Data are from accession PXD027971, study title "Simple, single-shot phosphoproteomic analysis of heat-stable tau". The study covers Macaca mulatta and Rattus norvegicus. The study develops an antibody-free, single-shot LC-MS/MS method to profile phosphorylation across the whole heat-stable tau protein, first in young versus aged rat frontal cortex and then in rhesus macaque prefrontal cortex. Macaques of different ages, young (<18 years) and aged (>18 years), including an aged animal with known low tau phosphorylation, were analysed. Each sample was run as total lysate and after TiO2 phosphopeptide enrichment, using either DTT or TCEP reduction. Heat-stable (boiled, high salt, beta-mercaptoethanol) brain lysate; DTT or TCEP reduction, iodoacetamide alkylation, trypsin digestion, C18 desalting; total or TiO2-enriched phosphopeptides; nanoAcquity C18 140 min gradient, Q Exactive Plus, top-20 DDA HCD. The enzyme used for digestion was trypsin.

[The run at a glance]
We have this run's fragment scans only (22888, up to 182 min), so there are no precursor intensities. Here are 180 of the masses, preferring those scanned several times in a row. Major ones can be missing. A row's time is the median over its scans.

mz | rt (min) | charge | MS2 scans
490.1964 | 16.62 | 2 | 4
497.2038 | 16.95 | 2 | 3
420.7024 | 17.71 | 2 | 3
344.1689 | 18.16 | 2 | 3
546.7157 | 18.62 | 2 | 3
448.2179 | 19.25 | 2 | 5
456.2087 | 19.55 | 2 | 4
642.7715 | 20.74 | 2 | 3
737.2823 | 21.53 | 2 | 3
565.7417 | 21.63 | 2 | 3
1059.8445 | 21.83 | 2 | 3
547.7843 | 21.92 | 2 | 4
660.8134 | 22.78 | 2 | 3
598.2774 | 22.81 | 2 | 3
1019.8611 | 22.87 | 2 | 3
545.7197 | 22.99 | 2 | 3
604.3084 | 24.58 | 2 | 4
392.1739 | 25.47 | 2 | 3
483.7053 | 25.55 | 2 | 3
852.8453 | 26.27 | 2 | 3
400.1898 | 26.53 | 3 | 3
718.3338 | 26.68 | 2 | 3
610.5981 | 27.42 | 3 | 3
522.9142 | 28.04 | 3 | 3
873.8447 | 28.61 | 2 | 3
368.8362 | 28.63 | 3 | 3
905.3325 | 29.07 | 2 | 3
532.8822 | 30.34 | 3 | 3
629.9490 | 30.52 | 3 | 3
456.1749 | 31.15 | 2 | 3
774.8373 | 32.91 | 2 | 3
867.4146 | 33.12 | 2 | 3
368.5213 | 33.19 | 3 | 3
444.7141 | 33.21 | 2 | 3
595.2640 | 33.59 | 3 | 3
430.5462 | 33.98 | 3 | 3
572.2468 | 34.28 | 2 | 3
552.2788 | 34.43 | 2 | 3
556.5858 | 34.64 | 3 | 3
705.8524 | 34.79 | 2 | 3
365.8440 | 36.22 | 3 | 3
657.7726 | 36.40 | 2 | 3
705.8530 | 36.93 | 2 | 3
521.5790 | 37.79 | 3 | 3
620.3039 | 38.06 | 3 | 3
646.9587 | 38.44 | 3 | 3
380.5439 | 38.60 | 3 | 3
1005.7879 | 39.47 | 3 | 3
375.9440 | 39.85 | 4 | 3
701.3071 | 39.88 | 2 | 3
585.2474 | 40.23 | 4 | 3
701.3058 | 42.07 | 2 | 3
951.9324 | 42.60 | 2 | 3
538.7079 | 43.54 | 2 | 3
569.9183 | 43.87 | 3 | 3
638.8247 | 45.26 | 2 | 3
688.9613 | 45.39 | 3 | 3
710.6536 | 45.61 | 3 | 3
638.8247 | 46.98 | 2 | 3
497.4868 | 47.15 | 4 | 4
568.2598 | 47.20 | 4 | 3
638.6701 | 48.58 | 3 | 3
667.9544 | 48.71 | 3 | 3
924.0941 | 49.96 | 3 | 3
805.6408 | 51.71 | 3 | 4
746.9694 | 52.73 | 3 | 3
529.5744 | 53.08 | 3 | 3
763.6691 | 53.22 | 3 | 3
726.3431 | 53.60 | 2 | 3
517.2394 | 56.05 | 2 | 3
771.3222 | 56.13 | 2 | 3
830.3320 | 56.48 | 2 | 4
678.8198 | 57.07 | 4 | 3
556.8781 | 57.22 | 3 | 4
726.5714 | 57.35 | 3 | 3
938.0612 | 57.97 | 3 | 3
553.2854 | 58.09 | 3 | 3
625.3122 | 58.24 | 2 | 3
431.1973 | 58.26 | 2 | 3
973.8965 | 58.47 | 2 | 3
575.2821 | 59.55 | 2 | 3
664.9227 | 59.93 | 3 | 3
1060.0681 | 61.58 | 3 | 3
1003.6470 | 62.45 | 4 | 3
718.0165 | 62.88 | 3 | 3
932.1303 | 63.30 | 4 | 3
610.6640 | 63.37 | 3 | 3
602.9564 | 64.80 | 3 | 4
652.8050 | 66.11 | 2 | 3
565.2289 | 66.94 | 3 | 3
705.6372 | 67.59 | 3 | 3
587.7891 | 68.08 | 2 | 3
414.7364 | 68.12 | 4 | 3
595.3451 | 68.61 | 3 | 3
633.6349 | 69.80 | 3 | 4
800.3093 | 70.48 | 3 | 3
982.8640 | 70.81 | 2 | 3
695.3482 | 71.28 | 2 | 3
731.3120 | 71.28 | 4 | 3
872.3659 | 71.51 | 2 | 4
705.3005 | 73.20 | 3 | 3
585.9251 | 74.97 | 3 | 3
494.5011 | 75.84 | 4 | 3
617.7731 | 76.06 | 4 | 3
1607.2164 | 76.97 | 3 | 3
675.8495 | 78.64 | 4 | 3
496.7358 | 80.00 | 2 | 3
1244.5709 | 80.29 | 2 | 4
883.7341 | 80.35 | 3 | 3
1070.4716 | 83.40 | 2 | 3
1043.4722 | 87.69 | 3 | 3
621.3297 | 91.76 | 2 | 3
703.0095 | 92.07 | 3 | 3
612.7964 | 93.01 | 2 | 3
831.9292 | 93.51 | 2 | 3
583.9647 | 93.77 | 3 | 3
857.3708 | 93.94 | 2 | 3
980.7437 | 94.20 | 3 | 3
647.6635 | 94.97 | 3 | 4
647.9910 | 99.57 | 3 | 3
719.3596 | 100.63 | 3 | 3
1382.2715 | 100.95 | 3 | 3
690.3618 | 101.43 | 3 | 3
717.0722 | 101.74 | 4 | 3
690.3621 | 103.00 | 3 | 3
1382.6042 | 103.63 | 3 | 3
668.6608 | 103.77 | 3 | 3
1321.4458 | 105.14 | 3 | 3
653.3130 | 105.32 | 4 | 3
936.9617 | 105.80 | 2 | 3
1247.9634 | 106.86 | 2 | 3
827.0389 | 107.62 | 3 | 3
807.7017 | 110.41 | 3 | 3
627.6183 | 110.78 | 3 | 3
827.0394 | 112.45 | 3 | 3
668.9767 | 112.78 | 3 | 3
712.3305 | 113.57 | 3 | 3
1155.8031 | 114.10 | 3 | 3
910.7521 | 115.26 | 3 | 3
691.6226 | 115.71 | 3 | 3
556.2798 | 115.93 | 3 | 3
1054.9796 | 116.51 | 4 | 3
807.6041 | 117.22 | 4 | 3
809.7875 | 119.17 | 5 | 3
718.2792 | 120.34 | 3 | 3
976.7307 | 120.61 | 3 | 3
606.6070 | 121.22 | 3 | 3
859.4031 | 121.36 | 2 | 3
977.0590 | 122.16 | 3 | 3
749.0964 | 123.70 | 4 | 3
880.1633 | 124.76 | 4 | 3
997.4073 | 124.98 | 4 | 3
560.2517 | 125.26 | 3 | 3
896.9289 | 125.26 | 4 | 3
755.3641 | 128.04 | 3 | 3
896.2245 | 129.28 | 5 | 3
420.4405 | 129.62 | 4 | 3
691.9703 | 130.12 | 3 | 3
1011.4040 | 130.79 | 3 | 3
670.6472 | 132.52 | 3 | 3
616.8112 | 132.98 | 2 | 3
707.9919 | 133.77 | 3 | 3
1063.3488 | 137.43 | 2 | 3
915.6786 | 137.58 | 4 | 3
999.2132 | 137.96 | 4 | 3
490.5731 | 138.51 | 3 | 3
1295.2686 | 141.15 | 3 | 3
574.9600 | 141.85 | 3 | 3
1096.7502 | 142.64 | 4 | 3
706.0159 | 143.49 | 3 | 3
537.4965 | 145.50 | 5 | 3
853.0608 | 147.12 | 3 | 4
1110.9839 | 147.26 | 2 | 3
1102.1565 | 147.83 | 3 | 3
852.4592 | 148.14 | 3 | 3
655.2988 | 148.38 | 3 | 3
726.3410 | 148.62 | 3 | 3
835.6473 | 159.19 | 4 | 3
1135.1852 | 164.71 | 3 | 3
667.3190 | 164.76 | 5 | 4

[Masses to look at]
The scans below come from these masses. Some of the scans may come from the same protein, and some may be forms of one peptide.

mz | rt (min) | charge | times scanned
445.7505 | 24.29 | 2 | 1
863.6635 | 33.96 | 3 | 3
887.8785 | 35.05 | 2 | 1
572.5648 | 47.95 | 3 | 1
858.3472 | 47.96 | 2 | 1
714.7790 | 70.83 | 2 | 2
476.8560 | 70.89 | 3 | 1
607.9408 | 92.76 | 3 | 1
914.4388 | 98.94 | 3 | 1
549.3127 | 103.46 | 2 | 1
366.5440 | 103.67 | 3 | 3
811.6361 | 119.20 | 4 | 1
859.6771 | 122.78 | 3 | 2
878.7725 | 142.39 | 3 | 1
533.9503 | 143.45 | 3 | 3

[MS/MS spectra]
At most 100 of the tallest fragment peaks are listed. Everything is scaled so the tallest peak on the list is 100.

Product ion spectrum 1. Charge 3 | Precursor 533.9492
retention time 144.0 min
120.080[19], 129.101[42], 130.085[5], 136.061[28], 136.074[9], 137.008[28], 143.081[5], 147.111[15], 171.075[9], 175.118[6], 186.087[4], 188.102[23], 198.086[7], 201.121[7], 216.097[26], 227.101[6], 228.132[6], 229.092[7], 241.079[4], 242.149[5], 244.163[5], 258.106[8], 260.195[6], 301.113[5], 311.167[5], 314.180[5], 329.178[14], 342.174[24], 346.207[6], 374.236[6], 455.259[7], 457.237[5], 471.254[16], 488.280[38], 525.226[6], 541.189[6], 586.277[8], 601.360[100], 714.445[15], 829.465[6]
Assignment: NTLQEANDILNNLK (firm, 99%)
Assigned peaks:
- 129.101: y1-H2O
- 130.085: y1-NH3
- 147.111: y1
- 186.087: int AN
- 188.102: a2
- 198.086: b2-H2O
- 216.097: b2
- 228.132: int LN
- 229.092: int NN
- 242.149: int LQ
- 258.106: int QE
- 260.195: y2
- 301.113: int AND
- 311.167: b3-H2O
- 329.178: b3
- 342.174: int LNN
- 374.236: y3
- 455.259: int ILNN
- 457.237: b4
- 471.254: y4-NH3
- 488.280: y4
- 586.277: b5
- 601.360: y5
- 714.445: y6
- 829.465: y7

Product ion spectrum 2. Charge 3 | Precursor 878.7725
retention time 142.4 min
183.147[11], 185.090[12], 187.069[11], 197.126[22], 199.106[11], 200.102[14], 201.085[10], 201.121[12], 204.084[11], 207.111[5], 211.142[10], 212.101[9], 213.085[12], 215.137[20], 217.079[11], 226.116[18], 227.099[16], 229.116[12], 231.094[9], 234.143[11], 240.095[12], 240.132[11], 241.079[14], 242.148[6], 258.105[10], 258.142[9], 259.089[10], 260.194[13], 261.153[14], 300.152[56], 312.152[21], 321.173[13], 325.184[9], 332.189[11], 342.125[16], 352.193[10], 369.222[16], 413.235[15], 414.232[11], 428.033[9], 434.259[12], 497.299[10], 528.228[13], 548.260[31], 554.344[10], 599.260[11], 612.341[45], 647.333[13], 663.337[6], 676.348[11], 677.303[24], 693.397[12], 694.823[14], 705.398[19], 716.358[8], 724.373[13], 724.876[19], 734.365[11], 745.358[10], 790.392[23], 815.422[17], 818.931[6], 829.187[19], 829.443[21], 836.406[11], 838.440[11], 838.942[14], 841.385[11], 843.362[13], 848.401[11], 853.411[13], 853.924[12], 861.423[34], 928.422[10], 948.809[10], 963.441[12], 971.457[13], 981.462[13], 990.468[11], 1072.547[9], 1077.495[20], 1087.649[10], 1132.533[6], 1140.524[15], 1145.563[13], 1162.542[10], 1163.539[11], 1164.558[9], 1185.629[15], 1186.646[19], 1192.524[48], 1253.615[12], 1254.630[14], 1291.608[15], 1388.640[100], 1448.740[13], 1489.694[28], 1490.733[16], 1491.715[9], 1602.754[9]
Assignment: AVEIYASVAQLTPVDSEALESEANK (good, 90%)
Assigned peaks:
- 240.132: int ASV-H2O
- 258.142: int ASV
- 261.153: y2
- 300.152: b3
- 312.152: int PVD
- 332.189: y3
- 413.235: b4
- 414.232: int AQLT
- 528.228: int PVDSE
- 548.260: y5
- 599.260: int PVDSEA
- 647.333: b6
- 677.303: y6
- 694.823: y13²⁺
- 716.358: b7-H2O
- 734.365: b7
- 790.392: y7
- 815.422: b8-H2O
- 861.423: y8
- 990.468: y9
- 1077.495: y10
- 1192.524: y11
- 1388.640: y13
- 1489.694: y14
- 1602.754: y15

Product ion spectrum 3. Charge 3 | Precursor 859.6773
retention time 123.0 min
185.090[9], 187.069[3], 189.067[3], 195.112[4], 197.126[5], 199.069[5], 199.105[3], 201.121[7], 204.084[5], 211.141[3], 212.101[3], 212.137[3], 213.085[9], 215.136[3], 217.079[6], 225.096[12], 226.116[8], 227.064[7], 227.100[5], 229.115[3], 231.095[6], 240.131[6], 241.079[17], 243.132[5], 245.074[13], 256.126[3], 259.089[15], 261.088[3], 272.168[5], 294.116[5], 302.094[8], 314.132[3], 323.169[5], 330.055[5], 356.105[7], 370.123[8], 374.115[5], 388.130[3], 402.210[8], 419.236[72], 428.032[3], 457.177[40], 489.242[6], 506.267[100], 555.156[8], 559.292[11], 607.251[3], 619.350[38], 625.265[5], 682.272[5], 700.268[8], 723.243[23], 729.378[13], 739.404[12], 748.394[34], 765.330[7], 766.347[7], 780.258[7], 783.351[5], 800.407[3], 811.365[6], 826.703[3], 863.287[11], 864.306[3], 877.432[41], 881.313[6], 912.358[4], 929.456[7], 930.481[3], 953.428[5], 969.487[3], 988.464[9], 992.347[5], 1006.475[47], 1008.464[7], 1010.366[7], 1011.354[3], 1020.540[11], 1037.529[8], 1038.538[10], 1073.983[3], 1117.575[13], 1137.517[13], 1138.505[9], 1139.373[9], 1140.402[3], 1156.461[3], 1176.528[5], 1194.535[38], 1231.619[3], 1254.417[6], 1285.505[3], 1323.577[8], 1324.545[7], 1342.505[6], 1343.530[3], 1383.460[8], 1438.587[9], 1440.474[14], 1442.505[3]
Assignment: HSS(ph)YPAGTEEDEGMEEELSPFR (good, 90%); or HS(ph)SYPAGTEEDEGMEEELSPFR (speculative, 5%)
Assigned peaks, taking the likeliest candidate:
- 185.090: int SP
- 187.069: int EG
- 189.067: int GM
- 201.121: int LS
- 213.085: int TE-H2O
- 215.136: int EL-CO
- 217.079: int ED-CO
- 225.096: b2
- 226.116: int PAG
- 227.064: int ED-H2O
- 231.095: int TE
- 241.079: int EE-H2O
- 243.132: int EL
- 245.074: int ED
- 259.089: int EE
- 261.088: int ME
- 294.116: b3-H3PO4
- 302.094: int DEG
- 356.105: int EED-H2O
- 370.123: int EEE-H2O
- 374.115: int EED
- 388.130: int EEE
- 402.210: y3-NH3
- 419.236: y3
- 457.177: b4-H3PO4
- 489.242: y4-NH3
- 506.267: y4
- 555.156: b4
- 619.350: y5
- 625.265: b6-H3PO4
- 723.243: b6
- 748.394: y6
- 780.258: b7
- 877.432: y7
- 881.313: b8
- 988.464: y8-H2O
- 992.347: b9-H2O
- 1006.475: y8
- 1137.517: y9
- 1176.528: y10-H2O
- 1194.535: y10
- 1254.417: b11
- 1323.577: y11
- 1342.505: b13-H3PO4
- 1383.460: b12
- 1438.587: y12
- 1440.474: b13

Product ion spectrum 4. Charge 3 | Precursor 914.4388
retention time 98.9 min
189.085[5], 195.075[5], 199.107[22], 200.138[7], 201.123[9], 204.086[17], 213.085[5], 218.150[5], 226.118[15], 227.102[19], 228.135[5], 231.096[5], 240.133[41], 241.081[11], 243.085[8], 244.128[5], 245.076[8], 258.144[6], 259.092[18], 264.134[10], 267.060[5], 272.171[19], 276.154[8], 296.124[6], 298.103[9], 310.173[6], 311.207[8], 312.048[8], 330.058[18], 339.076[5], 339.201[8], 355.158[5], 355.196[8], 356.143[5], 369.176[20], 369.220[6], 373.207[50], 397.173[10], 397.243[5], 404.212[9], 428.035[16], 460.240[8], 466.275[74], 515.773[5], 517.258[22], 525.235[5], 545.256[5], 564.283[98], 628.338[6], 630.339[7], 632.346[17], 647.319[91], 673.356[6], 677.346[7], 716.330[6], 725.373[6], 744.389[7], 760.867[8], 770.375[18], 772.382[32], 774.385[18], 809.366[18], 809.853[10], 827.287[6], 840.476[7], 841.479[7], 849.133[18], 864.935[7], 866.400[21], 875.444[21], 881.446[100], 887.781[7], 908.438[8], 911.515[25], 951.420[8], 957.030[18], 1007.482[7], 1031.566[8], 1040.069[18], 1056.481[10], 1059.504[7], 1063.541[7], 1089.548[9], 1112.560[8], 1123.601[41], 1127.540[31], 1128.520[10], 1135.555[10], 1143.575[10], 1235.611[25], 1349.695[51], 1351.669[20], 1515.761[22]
Assignment: RLEQTPMRDPS(ph)PEPDAPLLGSPEK via the M+1 peak (good, 90%)
Assigned peaks:
- 199.107: int TP
- 213.085: int DP
- 227.102: int PE
- 258.144: y2-H2O
- 276.154: y2
- 355.196: y3-H2O
- 373.207: y3
- 460.240: y4
- 517.258: y5
- 564.283: b9²⁺
- 628.338: b5
- 630.339: y6
- 647.319: b11-H3PO4²⁺
- 809.366: b13²⁺
- 840.476: y8
- 841.479: y8 iso1
- 866.400: b15-H3PO4²⁺
- 881.446: precursor-H3PO4³⁺
- 908.438: precursor-NH3³⁺
- 911.515: y9
- 1063.541: b19-H3PO4²⁺
- 1123.601: y11
- 1127.540: b9
- 1135.555: b21-H3PO4²⁺
- 1235.611: y12-NH3
- 1349.695: y13
- 1515.761: y15-H3PO4

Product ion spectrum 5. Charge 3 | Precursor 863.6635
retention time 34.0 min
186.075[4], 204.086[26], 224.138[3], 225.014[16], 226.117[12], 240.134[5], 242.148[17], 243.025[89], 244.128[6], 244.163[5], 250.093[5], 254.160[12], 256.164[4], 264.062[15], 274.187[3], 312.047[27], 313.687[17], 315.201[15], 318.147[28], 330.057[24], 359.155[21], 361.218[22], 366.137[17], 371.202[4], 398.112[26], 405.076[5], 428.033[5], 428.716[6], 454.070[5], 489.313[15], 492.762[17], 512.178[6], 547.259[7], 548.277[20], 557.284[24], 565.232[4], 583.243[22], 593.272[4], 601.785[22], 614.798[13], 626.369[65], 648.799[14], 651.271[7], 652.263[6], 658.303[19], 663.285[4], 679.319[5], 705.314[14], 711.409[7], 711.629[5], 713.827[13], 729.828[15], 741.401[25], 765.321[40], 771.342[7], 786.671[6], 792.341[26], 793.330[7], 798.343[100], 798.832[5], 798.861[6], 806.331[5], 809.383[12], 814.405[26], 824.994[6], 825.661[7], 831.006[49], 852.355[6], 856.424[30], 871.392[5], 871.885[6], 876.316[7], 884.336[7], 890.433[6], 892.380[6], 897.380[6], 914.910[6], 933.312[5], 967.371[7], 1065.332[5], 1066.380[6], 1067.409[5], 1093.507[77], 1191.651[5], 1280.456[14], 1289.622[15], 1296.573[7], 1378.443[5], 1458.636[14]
Assignment: no reliable match

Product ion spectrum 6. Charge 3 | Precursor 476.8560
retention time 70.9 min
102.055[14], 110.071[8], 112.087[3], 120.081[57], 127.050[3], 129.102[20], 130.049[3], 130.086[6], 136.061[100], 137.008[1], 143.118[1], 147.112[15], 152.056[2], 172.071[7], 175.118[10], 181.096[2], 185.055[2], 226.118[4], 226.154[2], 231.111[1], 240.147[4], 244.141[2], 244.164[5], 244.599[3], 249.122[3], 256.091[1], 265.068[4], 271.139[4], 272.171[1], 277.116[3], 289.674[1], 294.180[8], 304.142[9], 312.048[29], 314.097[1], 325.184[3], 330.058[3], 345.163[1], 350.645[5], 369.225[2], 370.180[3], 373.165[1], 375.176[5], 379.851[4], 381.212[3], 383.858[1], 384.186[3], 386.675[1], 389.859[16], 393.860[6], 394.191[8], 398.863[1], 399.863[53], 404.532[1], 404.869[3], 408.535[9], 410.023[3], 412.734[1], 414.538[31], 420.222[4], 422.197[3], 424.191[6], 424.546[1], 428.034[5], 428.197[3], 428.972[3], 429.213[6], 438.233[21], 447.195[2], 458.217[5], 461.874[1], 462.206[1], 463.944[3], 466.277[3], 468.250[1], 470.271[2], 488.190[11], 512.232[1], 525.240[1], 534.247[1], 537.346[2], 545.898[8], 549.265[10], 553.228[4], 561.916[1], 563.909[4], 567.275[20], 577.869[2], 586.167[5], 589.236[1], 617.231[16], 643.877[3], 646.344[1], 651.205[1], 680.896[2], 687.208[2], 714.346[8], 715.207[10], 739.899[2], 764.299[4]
Assignment: RM(ox)S(ph)DEFEGSFK (firm, 99%)
Assigned peaks:
- 102.055: imm. E
- 112.087: imm. R-NH3
- 120.081: imm. F
- 129.102: y1-H2O
- 130.086: y1-NH3
- 147.112: y1
- 240.147: b2-CH4SO
- 244.599: b4-H3PO4²⁺
- 294.180: y2
- 304.142: b2
- 373.165: b3-H3PO4
- 381.212: y3
- 420.222: y4-H2O
- 422.197: y7²⁺
- 438.233: y4
- 488.190: b4-H3PO4
- 549.265: y5-H2O
- 567.275: y5
- 586.167: b4
- 617.231: b5-H3PO4
- 714.346: y6
- 715.207: b5
- 764.299: b6-H3PO4

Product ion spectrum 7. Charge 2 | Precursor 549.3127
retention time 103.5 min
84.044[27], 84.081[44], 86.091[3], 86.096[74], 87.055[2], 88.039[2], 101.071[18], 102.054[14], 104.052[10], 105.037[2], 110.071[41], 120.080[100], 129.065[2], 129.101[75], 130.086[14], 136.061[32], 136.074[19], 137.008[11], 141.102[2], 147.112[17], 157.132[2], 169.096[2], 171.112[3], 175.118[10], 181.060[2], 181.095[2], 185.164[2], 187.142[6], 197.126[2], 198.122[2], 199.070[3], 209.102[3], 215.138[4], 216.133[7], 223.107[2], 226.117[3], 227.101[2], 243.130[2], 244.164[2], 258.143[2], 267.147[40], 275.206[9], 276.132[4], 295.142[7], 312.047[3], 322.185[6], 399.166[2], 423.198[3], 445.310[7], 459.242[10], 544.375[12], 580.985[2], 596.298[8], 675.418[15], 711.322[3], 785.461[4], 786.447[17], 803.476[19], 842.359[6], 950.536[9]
Assignment: FFQMVGLKK (firm, 99%)
Assigned peaks:
- 84.044: imm. Q-NH3
- 84.081: imm. K-NH3
- 86.096: imm. L/I
- 101.071: imm. Q
- 104.052: imm. M
- 120.080: imm. F
- 129.101: y1-H2O
- 130.086: y1-NH3
- 147.112: y1
- 171.112: int GL
- 267.147: a2
- 275.206: y2
- 276.132: int FQ
- 295.142: b2
- 423.198: b3
- 445.310: y4
- 544.375: y5
- 675.418: y6
- 786.447: y7-NH3
- 803.476: y7
- 950.536: y8

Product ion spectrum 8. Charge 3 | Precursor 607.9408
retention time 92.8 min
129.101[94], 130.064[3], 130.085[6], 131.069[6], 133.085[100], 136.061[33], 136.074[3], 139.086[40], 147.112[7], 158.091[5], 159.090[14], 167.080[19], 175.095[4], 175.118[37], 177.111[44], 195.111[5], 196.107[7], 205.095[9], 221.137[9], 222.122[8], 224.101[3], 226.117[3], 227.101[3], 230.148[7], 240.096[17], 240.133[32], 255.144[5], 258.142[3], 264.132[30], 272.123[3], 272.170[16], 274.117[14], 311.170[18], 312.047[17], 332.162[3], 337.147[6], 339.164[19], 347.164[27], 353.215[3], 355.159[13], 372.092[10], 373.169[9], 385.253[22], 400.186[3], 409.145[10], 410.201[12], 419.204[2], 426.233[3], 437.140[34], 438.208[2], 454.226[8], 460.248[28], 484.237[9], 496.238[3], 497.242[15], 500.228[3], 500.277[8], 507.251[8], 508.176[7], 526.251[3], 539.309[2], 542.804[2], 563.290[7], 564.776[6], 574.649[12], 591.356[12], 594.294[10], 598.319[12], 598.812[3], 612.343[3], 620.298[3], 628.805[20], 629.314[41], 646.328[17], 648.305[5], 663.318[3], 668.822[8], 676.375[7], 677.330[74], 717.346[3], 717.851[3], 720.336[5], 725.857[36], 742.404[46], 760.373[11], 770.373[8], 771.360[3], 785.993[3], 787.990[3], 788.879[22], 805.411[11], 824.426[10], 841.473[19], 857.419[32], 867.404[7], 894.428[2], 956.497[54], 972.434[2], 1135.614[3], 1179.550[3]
Assignment: FGS(ph)PPQRDPNWIGDR (firm, 99%)
Assigned peaks:
- 158.091: y1-NH3
- 159.090: imm. W
- 175.118: y1
- 205.095: b2
- 274.117: b3-H3PO4
- 347.164: y3
- 372.092: b3
- 460.248: y4
- 484.237: y12³⁺
- 497.242: int PQRD
- 564.776: y9²⁺
- 594.294: int PPQRD
- 628.805: y10²⁺
- 646.328: y5
- 668.822: y11-NH3²⁺
- 677.330: y11²⁺
- 717.346: y12-NH3²⁺
- 717.851: y12-NH3²⁺ iso1
- 725.857: y12²⁺
- 760.373: y6
- 788.879: y14-H3PO4²⁺
- 857.419: y7
- 867.404: b8-H3PO4

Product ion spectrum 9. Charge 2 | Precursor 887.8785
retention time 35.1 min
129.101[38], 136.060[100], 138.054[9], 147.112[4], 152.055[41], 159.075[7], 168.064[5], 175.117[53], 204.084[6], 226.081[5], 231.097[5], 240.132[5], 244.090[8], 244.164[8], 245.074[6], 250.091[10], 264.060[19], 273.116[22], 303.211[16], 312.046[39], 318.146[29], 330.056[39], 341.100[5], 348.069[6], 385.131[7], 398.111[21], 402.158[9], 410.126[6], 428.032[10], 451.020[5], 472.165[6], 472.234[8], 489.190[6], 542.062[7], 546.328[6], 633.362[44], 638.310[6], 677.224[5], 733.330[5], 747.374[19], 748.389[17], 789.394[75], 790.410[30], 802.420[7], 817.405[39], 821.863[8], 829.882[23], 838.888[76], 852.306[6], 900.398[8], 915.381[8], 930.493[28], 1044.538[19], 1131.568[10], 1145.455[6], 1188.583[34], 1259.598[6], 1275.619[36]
Assignment: TGNESGSNLS(ph)DSGSVKR (good, 90%)
Assigned peaks:
- 159.075: b2
- 175.117: y1
- 226.081: int NE-H2O
- 244.090: int NE
- 273.116: b3
- 303.211: y2
- 385.131: b4-NH3
- 402.158: b4
- 472.165: b5-NH3
- 489.190: b5
- 546.328: y5
- 633.362: y6
- 638.310: y13-H3PO4²⁺
- 748.389: y7
- 817.405: y8-H3PO4
- 838.888: precursor-H3PO4²⁺
- 915.381: y8
- 930.493: y9-H3PO4
- 1044.538: y10-H3PO4
- 1131.568: y11-H3PO4
- 1188.583: y12-H3PO4
- 1275.619: y13-H3PO4

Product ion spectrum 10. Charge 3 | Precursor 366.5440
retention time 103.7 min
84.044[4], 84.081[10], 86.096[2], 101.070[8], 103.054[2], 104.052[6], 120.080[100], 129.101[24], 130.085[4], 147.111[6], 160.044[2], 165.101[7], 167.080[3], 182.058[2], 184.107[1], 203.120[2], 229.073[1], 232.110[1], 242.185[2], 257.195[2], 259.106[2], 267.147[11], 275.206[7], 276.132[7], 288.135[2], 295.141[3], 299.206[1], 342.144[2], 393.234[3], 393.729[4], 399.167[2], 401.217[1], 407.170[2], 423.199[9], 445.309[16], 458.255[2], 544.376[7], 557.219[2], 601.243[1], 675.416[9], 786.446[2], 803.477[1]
The same neutral mass as scan 7, at another charge and at about the same time. Shared peaks include scan 7's b2, b3, y1, y2, y4, y5, y6 and y7.
Assignment: FFQMVGLKK (firm, 99%)
Assigned peaks:
- 84.044: imm. Q-NH3
- 84.081: imm. K-NH3
- 86.096: imm. L/I
- 101.070: imm. Q
- 104.052: imm. M
- 120.080: imm. F
- 129.101: y1-H2O
- 130.085: y1-NH3
- 147.111: y1
- 242.185: int LK
- 257.195: y2-H2O
- 267.147: a2
- 275.206: y2
- 276.132: int FQ
- 288.135: int MVG
- 295.141: b2
- 299.206: int GLK
- 393.729: y7-NH3²⁺
- 401.217: int MVGL
- 407.170: int FQM
- 423.199: b3
- 445.309: y4
- 544.376: y5
- 675.416: y6
- 786.446: y7-NH3
- 803.477: y7

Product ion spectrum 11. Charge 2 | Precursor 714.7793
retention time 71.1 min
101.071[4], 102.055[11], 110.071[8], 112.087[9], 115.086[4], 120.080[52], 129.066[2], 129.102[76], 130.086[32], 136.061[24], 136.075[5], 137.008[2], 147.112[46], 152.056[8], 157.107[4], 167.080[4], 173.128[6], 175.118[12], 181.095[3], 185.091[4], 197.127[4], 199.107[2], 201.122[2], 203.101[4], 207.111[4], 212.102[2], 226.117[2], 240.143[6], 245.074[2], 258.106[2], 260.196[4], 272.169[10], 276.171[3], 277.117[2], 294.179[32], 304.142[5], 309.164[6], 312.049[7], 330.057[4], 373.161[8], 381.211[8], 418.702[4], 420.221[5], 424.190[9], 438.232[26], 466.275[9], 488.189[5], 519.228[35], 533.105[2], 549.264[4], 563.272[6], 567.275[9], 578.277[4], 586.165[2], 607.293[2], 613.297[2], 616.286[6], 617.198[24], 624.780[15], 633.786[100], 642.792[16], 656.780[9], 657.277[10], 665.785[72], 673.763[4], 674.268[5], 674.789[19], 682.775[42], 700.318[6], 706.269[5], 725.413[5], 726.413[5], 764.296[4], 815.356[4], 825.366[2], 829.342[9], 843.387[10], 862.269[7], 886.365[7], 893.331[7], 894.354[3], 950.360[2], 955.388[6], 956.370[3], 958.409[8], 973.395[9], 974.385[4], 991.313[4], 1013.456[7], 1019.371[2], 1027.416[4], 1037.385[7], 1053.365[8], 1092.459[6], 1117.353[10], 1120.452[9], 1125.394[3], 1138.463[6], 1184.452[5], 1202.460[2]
The same neutral mass as scan 6, at another charge and at about the same time. The peaks in common include scan 6's b2, b4, y1, y2, y3, y4 and y5.
Assignment: RM(ox)S(ph)DEFEGSFK (firm, 99%)
Assigned peaks:
- 102.055: imm. E
- 112.087: imm. R-NH3
- 120.080: imm. F
- 129.102: y1-H2O
- 130.086: y1-NH3
- 147.112: y1
- 240.143: b2-CH4SO
- 276.171: y2-H2O
- 294.179: y2
- 304.142: b2
- 373.161: b3-H3PO4
- 381.211: y3
- 420.221: y4-H2O
- 438.232: y4
- 488.189: b4-H3PO4
- 549.264: y5-H2O
- 567.275: y5
- 586.165: b4
- 665.785: precursor-H3PO4²⁺
- 682.775: precursor-CH4SO²⁺
- 706.269: precursor-NH3²⁺
- 764.296: b6-H3PO4
- 825.366: y7-H2O
- 843.387: y7
- 862.269: b6
- 893.331: b7-H3PO4
- 950.360: b8-H3PO4
- 958.409: y8
- 991.313: b7
- 1027.416: y9-H3PO4
- 1037.385: b9-H3PO4
- 1117.353: b9-H2O
- 1125.394: y9
- 1184.452: b10-H3PO4

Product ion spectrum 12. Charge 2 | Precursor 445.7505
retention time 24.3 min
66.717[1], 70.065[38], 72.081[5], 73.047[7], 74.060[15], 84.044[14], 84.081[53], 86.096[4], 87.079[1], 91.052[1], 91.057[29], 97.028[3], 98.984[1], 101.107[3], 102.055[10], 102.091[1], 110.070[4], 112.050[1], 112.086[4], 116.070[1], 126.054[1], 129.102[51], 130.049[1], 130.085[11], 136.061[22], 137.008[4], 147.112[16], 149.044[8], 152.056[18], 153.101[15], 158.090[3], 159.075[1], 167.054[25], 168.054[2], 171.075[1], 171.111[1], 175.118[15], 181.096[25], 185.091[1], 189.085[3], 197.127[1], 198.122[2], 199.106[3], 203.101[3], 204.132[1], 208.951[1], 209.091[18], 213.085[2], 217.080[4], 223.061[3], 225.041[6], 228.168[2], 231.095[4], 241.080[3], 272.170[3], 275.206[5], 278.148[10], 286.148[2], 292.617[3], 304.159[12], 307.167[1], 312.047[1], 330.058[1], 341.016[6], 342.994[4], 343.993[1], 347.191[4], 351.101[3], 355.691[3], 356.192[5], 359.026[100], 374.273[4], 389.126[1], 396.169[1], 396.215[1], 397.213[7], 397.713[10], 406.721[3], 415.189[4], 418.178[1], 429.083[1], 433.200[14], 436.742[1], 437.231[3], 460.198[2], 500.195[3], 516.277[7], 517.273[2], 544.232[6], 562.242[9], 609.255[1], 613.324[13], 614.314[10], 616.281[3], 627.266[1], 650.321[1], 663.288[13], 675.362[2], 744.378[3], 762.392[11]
Assignment: KSADDVKK (good, 90%)
Assigned peaks:
- 72.081: imm. V
- 84.081: imm. K-NH3
- 101.107: a1
- 129.102: y1-H2O
- 130.085: y1-NH3
- 147.112: y1
- 198.122: b2-H2O
- 199.106: b2-NH3
- 275.206: y2
- 374.273: y3
- 436.742: precursor-H2O²⁺
- 437.231: precursor-NH3²⁺
- 500.195: b5-NH3
- 675.362: y6
- 744.378: b7
- 762.392: y7

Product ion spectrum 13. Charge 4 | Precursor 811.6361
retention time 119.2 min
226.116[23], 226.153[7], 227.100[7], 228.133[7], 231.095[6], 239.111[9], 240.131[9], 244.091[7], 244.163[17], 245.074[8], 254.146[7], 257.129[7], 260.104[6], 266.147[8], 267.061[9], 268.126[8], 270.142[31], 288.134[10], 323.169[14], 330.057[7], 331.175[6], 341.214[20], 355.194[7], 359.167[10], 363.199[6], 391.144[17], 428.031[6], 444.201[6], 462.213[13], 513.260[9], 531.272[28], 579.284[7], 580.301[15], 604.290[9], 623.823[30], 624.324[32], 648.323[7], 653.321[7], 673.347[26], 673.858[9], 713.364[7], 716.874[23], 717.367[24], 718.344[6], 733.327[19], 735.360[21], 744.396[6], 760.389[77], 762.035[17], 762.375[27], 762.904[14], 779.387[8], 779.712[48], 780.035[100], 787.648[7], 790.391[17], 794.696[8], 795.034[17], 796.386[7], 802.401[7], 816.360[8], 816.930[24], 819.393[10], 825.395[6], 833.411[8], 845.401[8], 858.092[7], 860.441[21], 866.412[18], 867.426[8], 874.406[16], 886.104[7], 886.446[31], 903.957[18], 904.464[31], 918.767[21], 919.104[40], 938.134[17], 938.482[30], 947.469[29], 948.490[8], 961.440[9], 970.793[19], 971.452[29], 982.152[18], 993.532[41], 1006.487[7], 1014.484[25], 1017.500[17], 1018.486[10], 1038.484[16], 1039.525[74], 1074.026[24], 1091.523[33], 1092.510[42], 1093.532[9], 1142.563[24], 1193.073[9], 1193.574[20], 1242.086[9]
Assignment: MAMGVSALTHS(ph)PSSSSISSVSSVASSVGGRPSR (good, 85%)
Assigned peaks:
- 260.104: int AMG
- 288.134: int MGV
- 391.144: b4
- 580.301: y12²⁺
- 623.823: y13²⁺
- 624.324: y13²⁺ iso1
- 673.347: y14²⁺
- 716.874: y15²⁺
- 760.389: y16²⁺
- 794.696: y24³⁺
- 795.034: y24³⁺ iso1
- 816.930: y17²⁺
- 860.441: y18²⁺
- 903.957: y19²⁺
- 904.464: y19²⁺ iso1
- 918.767: y28³⁺
- 919.104: y28³⁺ iso1
- 938.482: y20-H2O²⁺
- 947.469: y20²⁺
- 970.793: y30³⁺
- 1014.484: y31³⁺
- 1039.525: y22²⁺
- 1074.026: y23-H3PO4²⁺
- 1142.563: y24-H3PO4²⁺
- 1193.073: y25-H3PO4²⁺
- 1193.574: y25-H3PO4²⁺ iso1
- 1242.086: y25²⁺

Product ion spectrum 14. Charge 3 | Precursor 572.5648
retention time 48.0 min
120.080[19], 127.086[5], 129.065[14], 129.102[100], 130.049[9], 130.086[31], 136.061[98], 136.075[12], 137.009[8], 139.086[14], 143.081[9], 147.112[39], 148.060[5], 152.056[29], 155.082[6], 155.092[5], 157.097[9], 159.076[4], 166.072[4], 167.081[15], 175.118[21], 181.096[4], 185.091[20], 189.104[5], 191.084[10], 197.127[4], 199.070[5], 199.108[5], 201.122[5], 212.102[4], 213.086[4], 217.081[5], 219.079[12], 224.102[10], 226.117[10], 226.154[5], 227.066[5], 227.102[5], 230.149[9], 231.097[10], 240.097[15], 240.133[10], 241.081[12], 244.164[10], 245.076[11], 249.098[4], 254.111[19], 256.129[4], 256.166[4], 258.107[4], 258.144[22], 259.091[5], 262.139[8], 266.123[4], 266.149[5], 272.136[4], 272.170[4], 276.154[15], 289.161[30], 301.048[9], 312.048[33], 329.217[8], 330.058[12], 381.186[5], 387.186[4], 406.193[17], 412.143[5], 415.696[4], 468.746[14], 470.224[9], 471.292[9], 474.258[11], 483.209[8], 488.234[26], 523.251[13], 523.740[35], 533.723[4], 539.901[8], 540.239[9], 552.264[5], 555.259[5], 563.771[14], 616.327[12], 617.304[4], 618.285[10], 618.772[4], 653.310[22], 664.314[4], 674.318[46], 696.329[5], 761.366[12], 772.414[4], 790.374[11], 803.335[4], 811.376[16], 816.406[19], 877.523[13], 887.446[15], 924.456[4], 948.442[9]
Assignment: S(ph)PSESAEGTHTFEEK (fair, 75%); or SPS(ph)ESAEGTHTFEEK (speculative, 20%)
Assigned peaks, taking the likeliest candidate:
- 120.080: imm. F
- 129.102: y1-H2O
- 130.086: y1-NH3
- 147.112: y1
- 167.081: b2-H3PO4
- 254.111: b3-H3PO4
- 258.144: y2-H2O
- 276.154: y2
- 387.186: y3-H2O
- 483.209: b10-H3PO4²⁺
- 533.723: b11-H3PO4²⁺
- 539.901: precursor-H3PO4³⁺
- 540.239: precursor-H3PO4³⁺ iso1
- 552.264: y4
- 618.285: y11²⁺
- 653.310: y5
- 790.374: y6
- 948.442: y8

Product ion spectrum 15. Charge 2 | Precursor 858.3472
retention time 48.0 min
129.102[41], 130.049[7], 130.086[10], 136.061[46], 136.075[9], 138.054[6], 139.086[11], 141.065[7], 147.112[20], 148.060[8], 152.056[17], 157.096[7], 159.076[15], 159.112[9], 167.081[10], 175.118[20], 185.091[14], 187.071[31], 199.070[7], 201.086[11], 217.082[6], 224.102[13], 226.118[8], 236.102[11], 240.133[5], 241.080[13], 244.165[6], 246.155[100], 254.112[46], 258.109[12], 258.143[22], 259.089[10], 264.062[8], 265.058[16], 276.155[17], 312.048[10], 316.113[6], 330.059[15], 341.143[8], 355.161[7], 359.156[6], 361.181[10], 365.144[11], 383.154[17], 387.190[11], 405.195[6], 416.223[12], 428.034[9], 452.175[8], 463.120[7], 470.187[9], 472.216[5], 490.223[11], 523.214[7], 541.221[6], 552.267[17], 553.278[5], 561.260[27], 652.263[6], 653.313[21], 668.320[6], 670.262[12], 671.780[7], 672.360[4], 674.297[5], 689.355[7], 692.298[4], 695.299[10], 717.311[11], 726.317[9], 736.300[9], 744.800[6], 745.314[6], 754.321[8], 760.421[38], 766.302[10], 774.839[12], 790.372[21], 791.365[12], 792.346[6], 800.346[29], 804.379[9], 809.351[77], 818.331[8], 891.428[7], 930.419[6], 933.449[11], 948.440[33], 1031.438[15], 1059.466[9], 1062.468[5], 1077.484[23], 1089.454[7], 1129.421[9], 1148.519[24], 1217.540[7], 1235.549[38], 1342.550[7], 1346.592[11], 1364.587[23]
Assignment: S(ph)PSESAEGTHTFEEK (fair, 75%); or SPS(ph)ESAEGTHTFEEK (speculative, 20%)
Assigned peaks, taking the likeliest candidate:
- 129.102: y1-H2O
- 130.086: y1-NH3
- 141.065: int SA-H2O
- 147.112: y1
- 157.096: int PS-CO
- 159.076: int SA
- 167.081: b2-H3PO4
- 185.091: int PS
- 187.071: int EG
- 199.070: int SE-H2O
- 201.086: int AE
- 217.082: int SE
- 254.112: b3-H3PO4
- 258.109: int AEG
- 258.143: y2-H2O
- 265.058: b2
- 276.155: y2
- 359.156: int AEGT
- 383.154: b4-H3PO4
- 387.190: y3-H2O
- 405.195: y3
- 463.120: b4-H2O
- 470.187: b5-H3PO4
- 541.221: b6-H3PO4
- 552.267: y4
- 653.313: y5
- 670.262: b7-H3PO4
- 671.780: b13-H3PO4²⁺
- 717.311: y13-H2O²⁺
- 726.317: y13²⁺
- 736.300: b14-H3PO4²⁺
- 774.839: y14²⁺
- 790.372: y6
- 809.351: precursor-H3PO4²⁺
- 891.428: y7
- 930.419: y8-H2O
- 948.440: y8
- 1059.466: y9-H2O
- 1077.484: y9
- 1148.519: y10
- 1217.540: y11-H2O
- 1235.549: y11
- 1342.550: b13-H3PO4
- 1346.592: y12-H2O
- 1364.587: y12

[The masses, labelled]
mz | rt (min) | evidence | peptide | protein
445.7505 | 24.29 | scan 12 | KSADDVKK | Parvalbumin (A0A8J8YLY9)
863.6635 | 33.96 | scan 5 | unassigned | -
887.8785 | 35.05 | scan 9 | TGNESGSNLS(ph)DSGSVKR | CLIP2
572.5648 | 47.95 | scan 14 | S(ph)PSESAEGTHTFEEK (site uncertain) | Ranbp3
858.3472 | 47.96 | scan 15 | S(ph)PSESAEGTHTFEEK (site uncertain) | Ranbp3
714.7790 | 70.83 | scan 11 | RM(ox)S(ph)DEFEGSFK | Bad
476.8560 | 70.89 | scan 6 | RM(ox)S(ph)DEFEGSFK | Bad
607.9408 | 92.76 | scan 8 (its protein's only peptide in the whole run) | FGS(ph)PPQRDPNWIGDR | Casc3 (rests on one peptide)
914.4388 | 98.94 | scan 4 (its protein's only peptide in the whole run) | RLEQTPMRDPS(ph)PEPDAPLLGSPEK via the M+1 peak | Casc3 (rests on one peptide)
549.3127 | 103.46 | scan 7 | FFQMVGLKK | Parvalbumin (A0A8J8YLY9)
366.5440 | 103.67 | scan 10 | FFQMVGLKK | Parvalbumin (A0A8J8YLY9)
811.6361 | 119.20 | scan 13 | MAMGVSALTHS(ph)PSSSSISSVSSVASSVGGRPSR | CLIP2
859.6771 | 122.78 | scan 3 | HSS(ph)YPAGTEEDEGMEEELSPFR (site uncertain) | Bad
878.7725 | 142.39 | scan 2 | AVEIYASVAQLTPVDSEALESEANK | Lamc1
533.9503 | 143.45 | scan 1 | NTLQEANDILNNLK | Lamc1

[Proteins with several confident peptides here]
- Scans 1 and 2: 2 peptides of Laminin subunit gamma-1 (Lamc1, F1MAA7, Rattus norvegicus). These scans cover residues 1262-1286 and 1356-1369 of its 1607 residues.
- Scans 3, 6 and 11: 2 peptides of Bcl2-associated agonist of cell death (Bad, O35147, Rattus norvegicus). These scans cover residues 111-132 and 154-164 of its 205 residues.
- Scans 4 and 8: 2 peptides of Protein CASC3 (Casc3, Q8K3X0, Rattus norvegicus). These scans cover residues 260-274 and 350-373 of its 699 residues.
- Scans 7, 10 and 12: 2 peptides of Parvalbumin (EGK_02999, A0A8J8YLY9, Macaca mulatta). These scans cover residues 30-46 of its 110 residues.
- Scans 9 and 13: 2 peptides of CAP-Gly domain containing linker protein 2 (CLIP2, I2CUS1, Macaca mulatta). These scans cover residues 198-214 and 304-336 of its 1046 residues.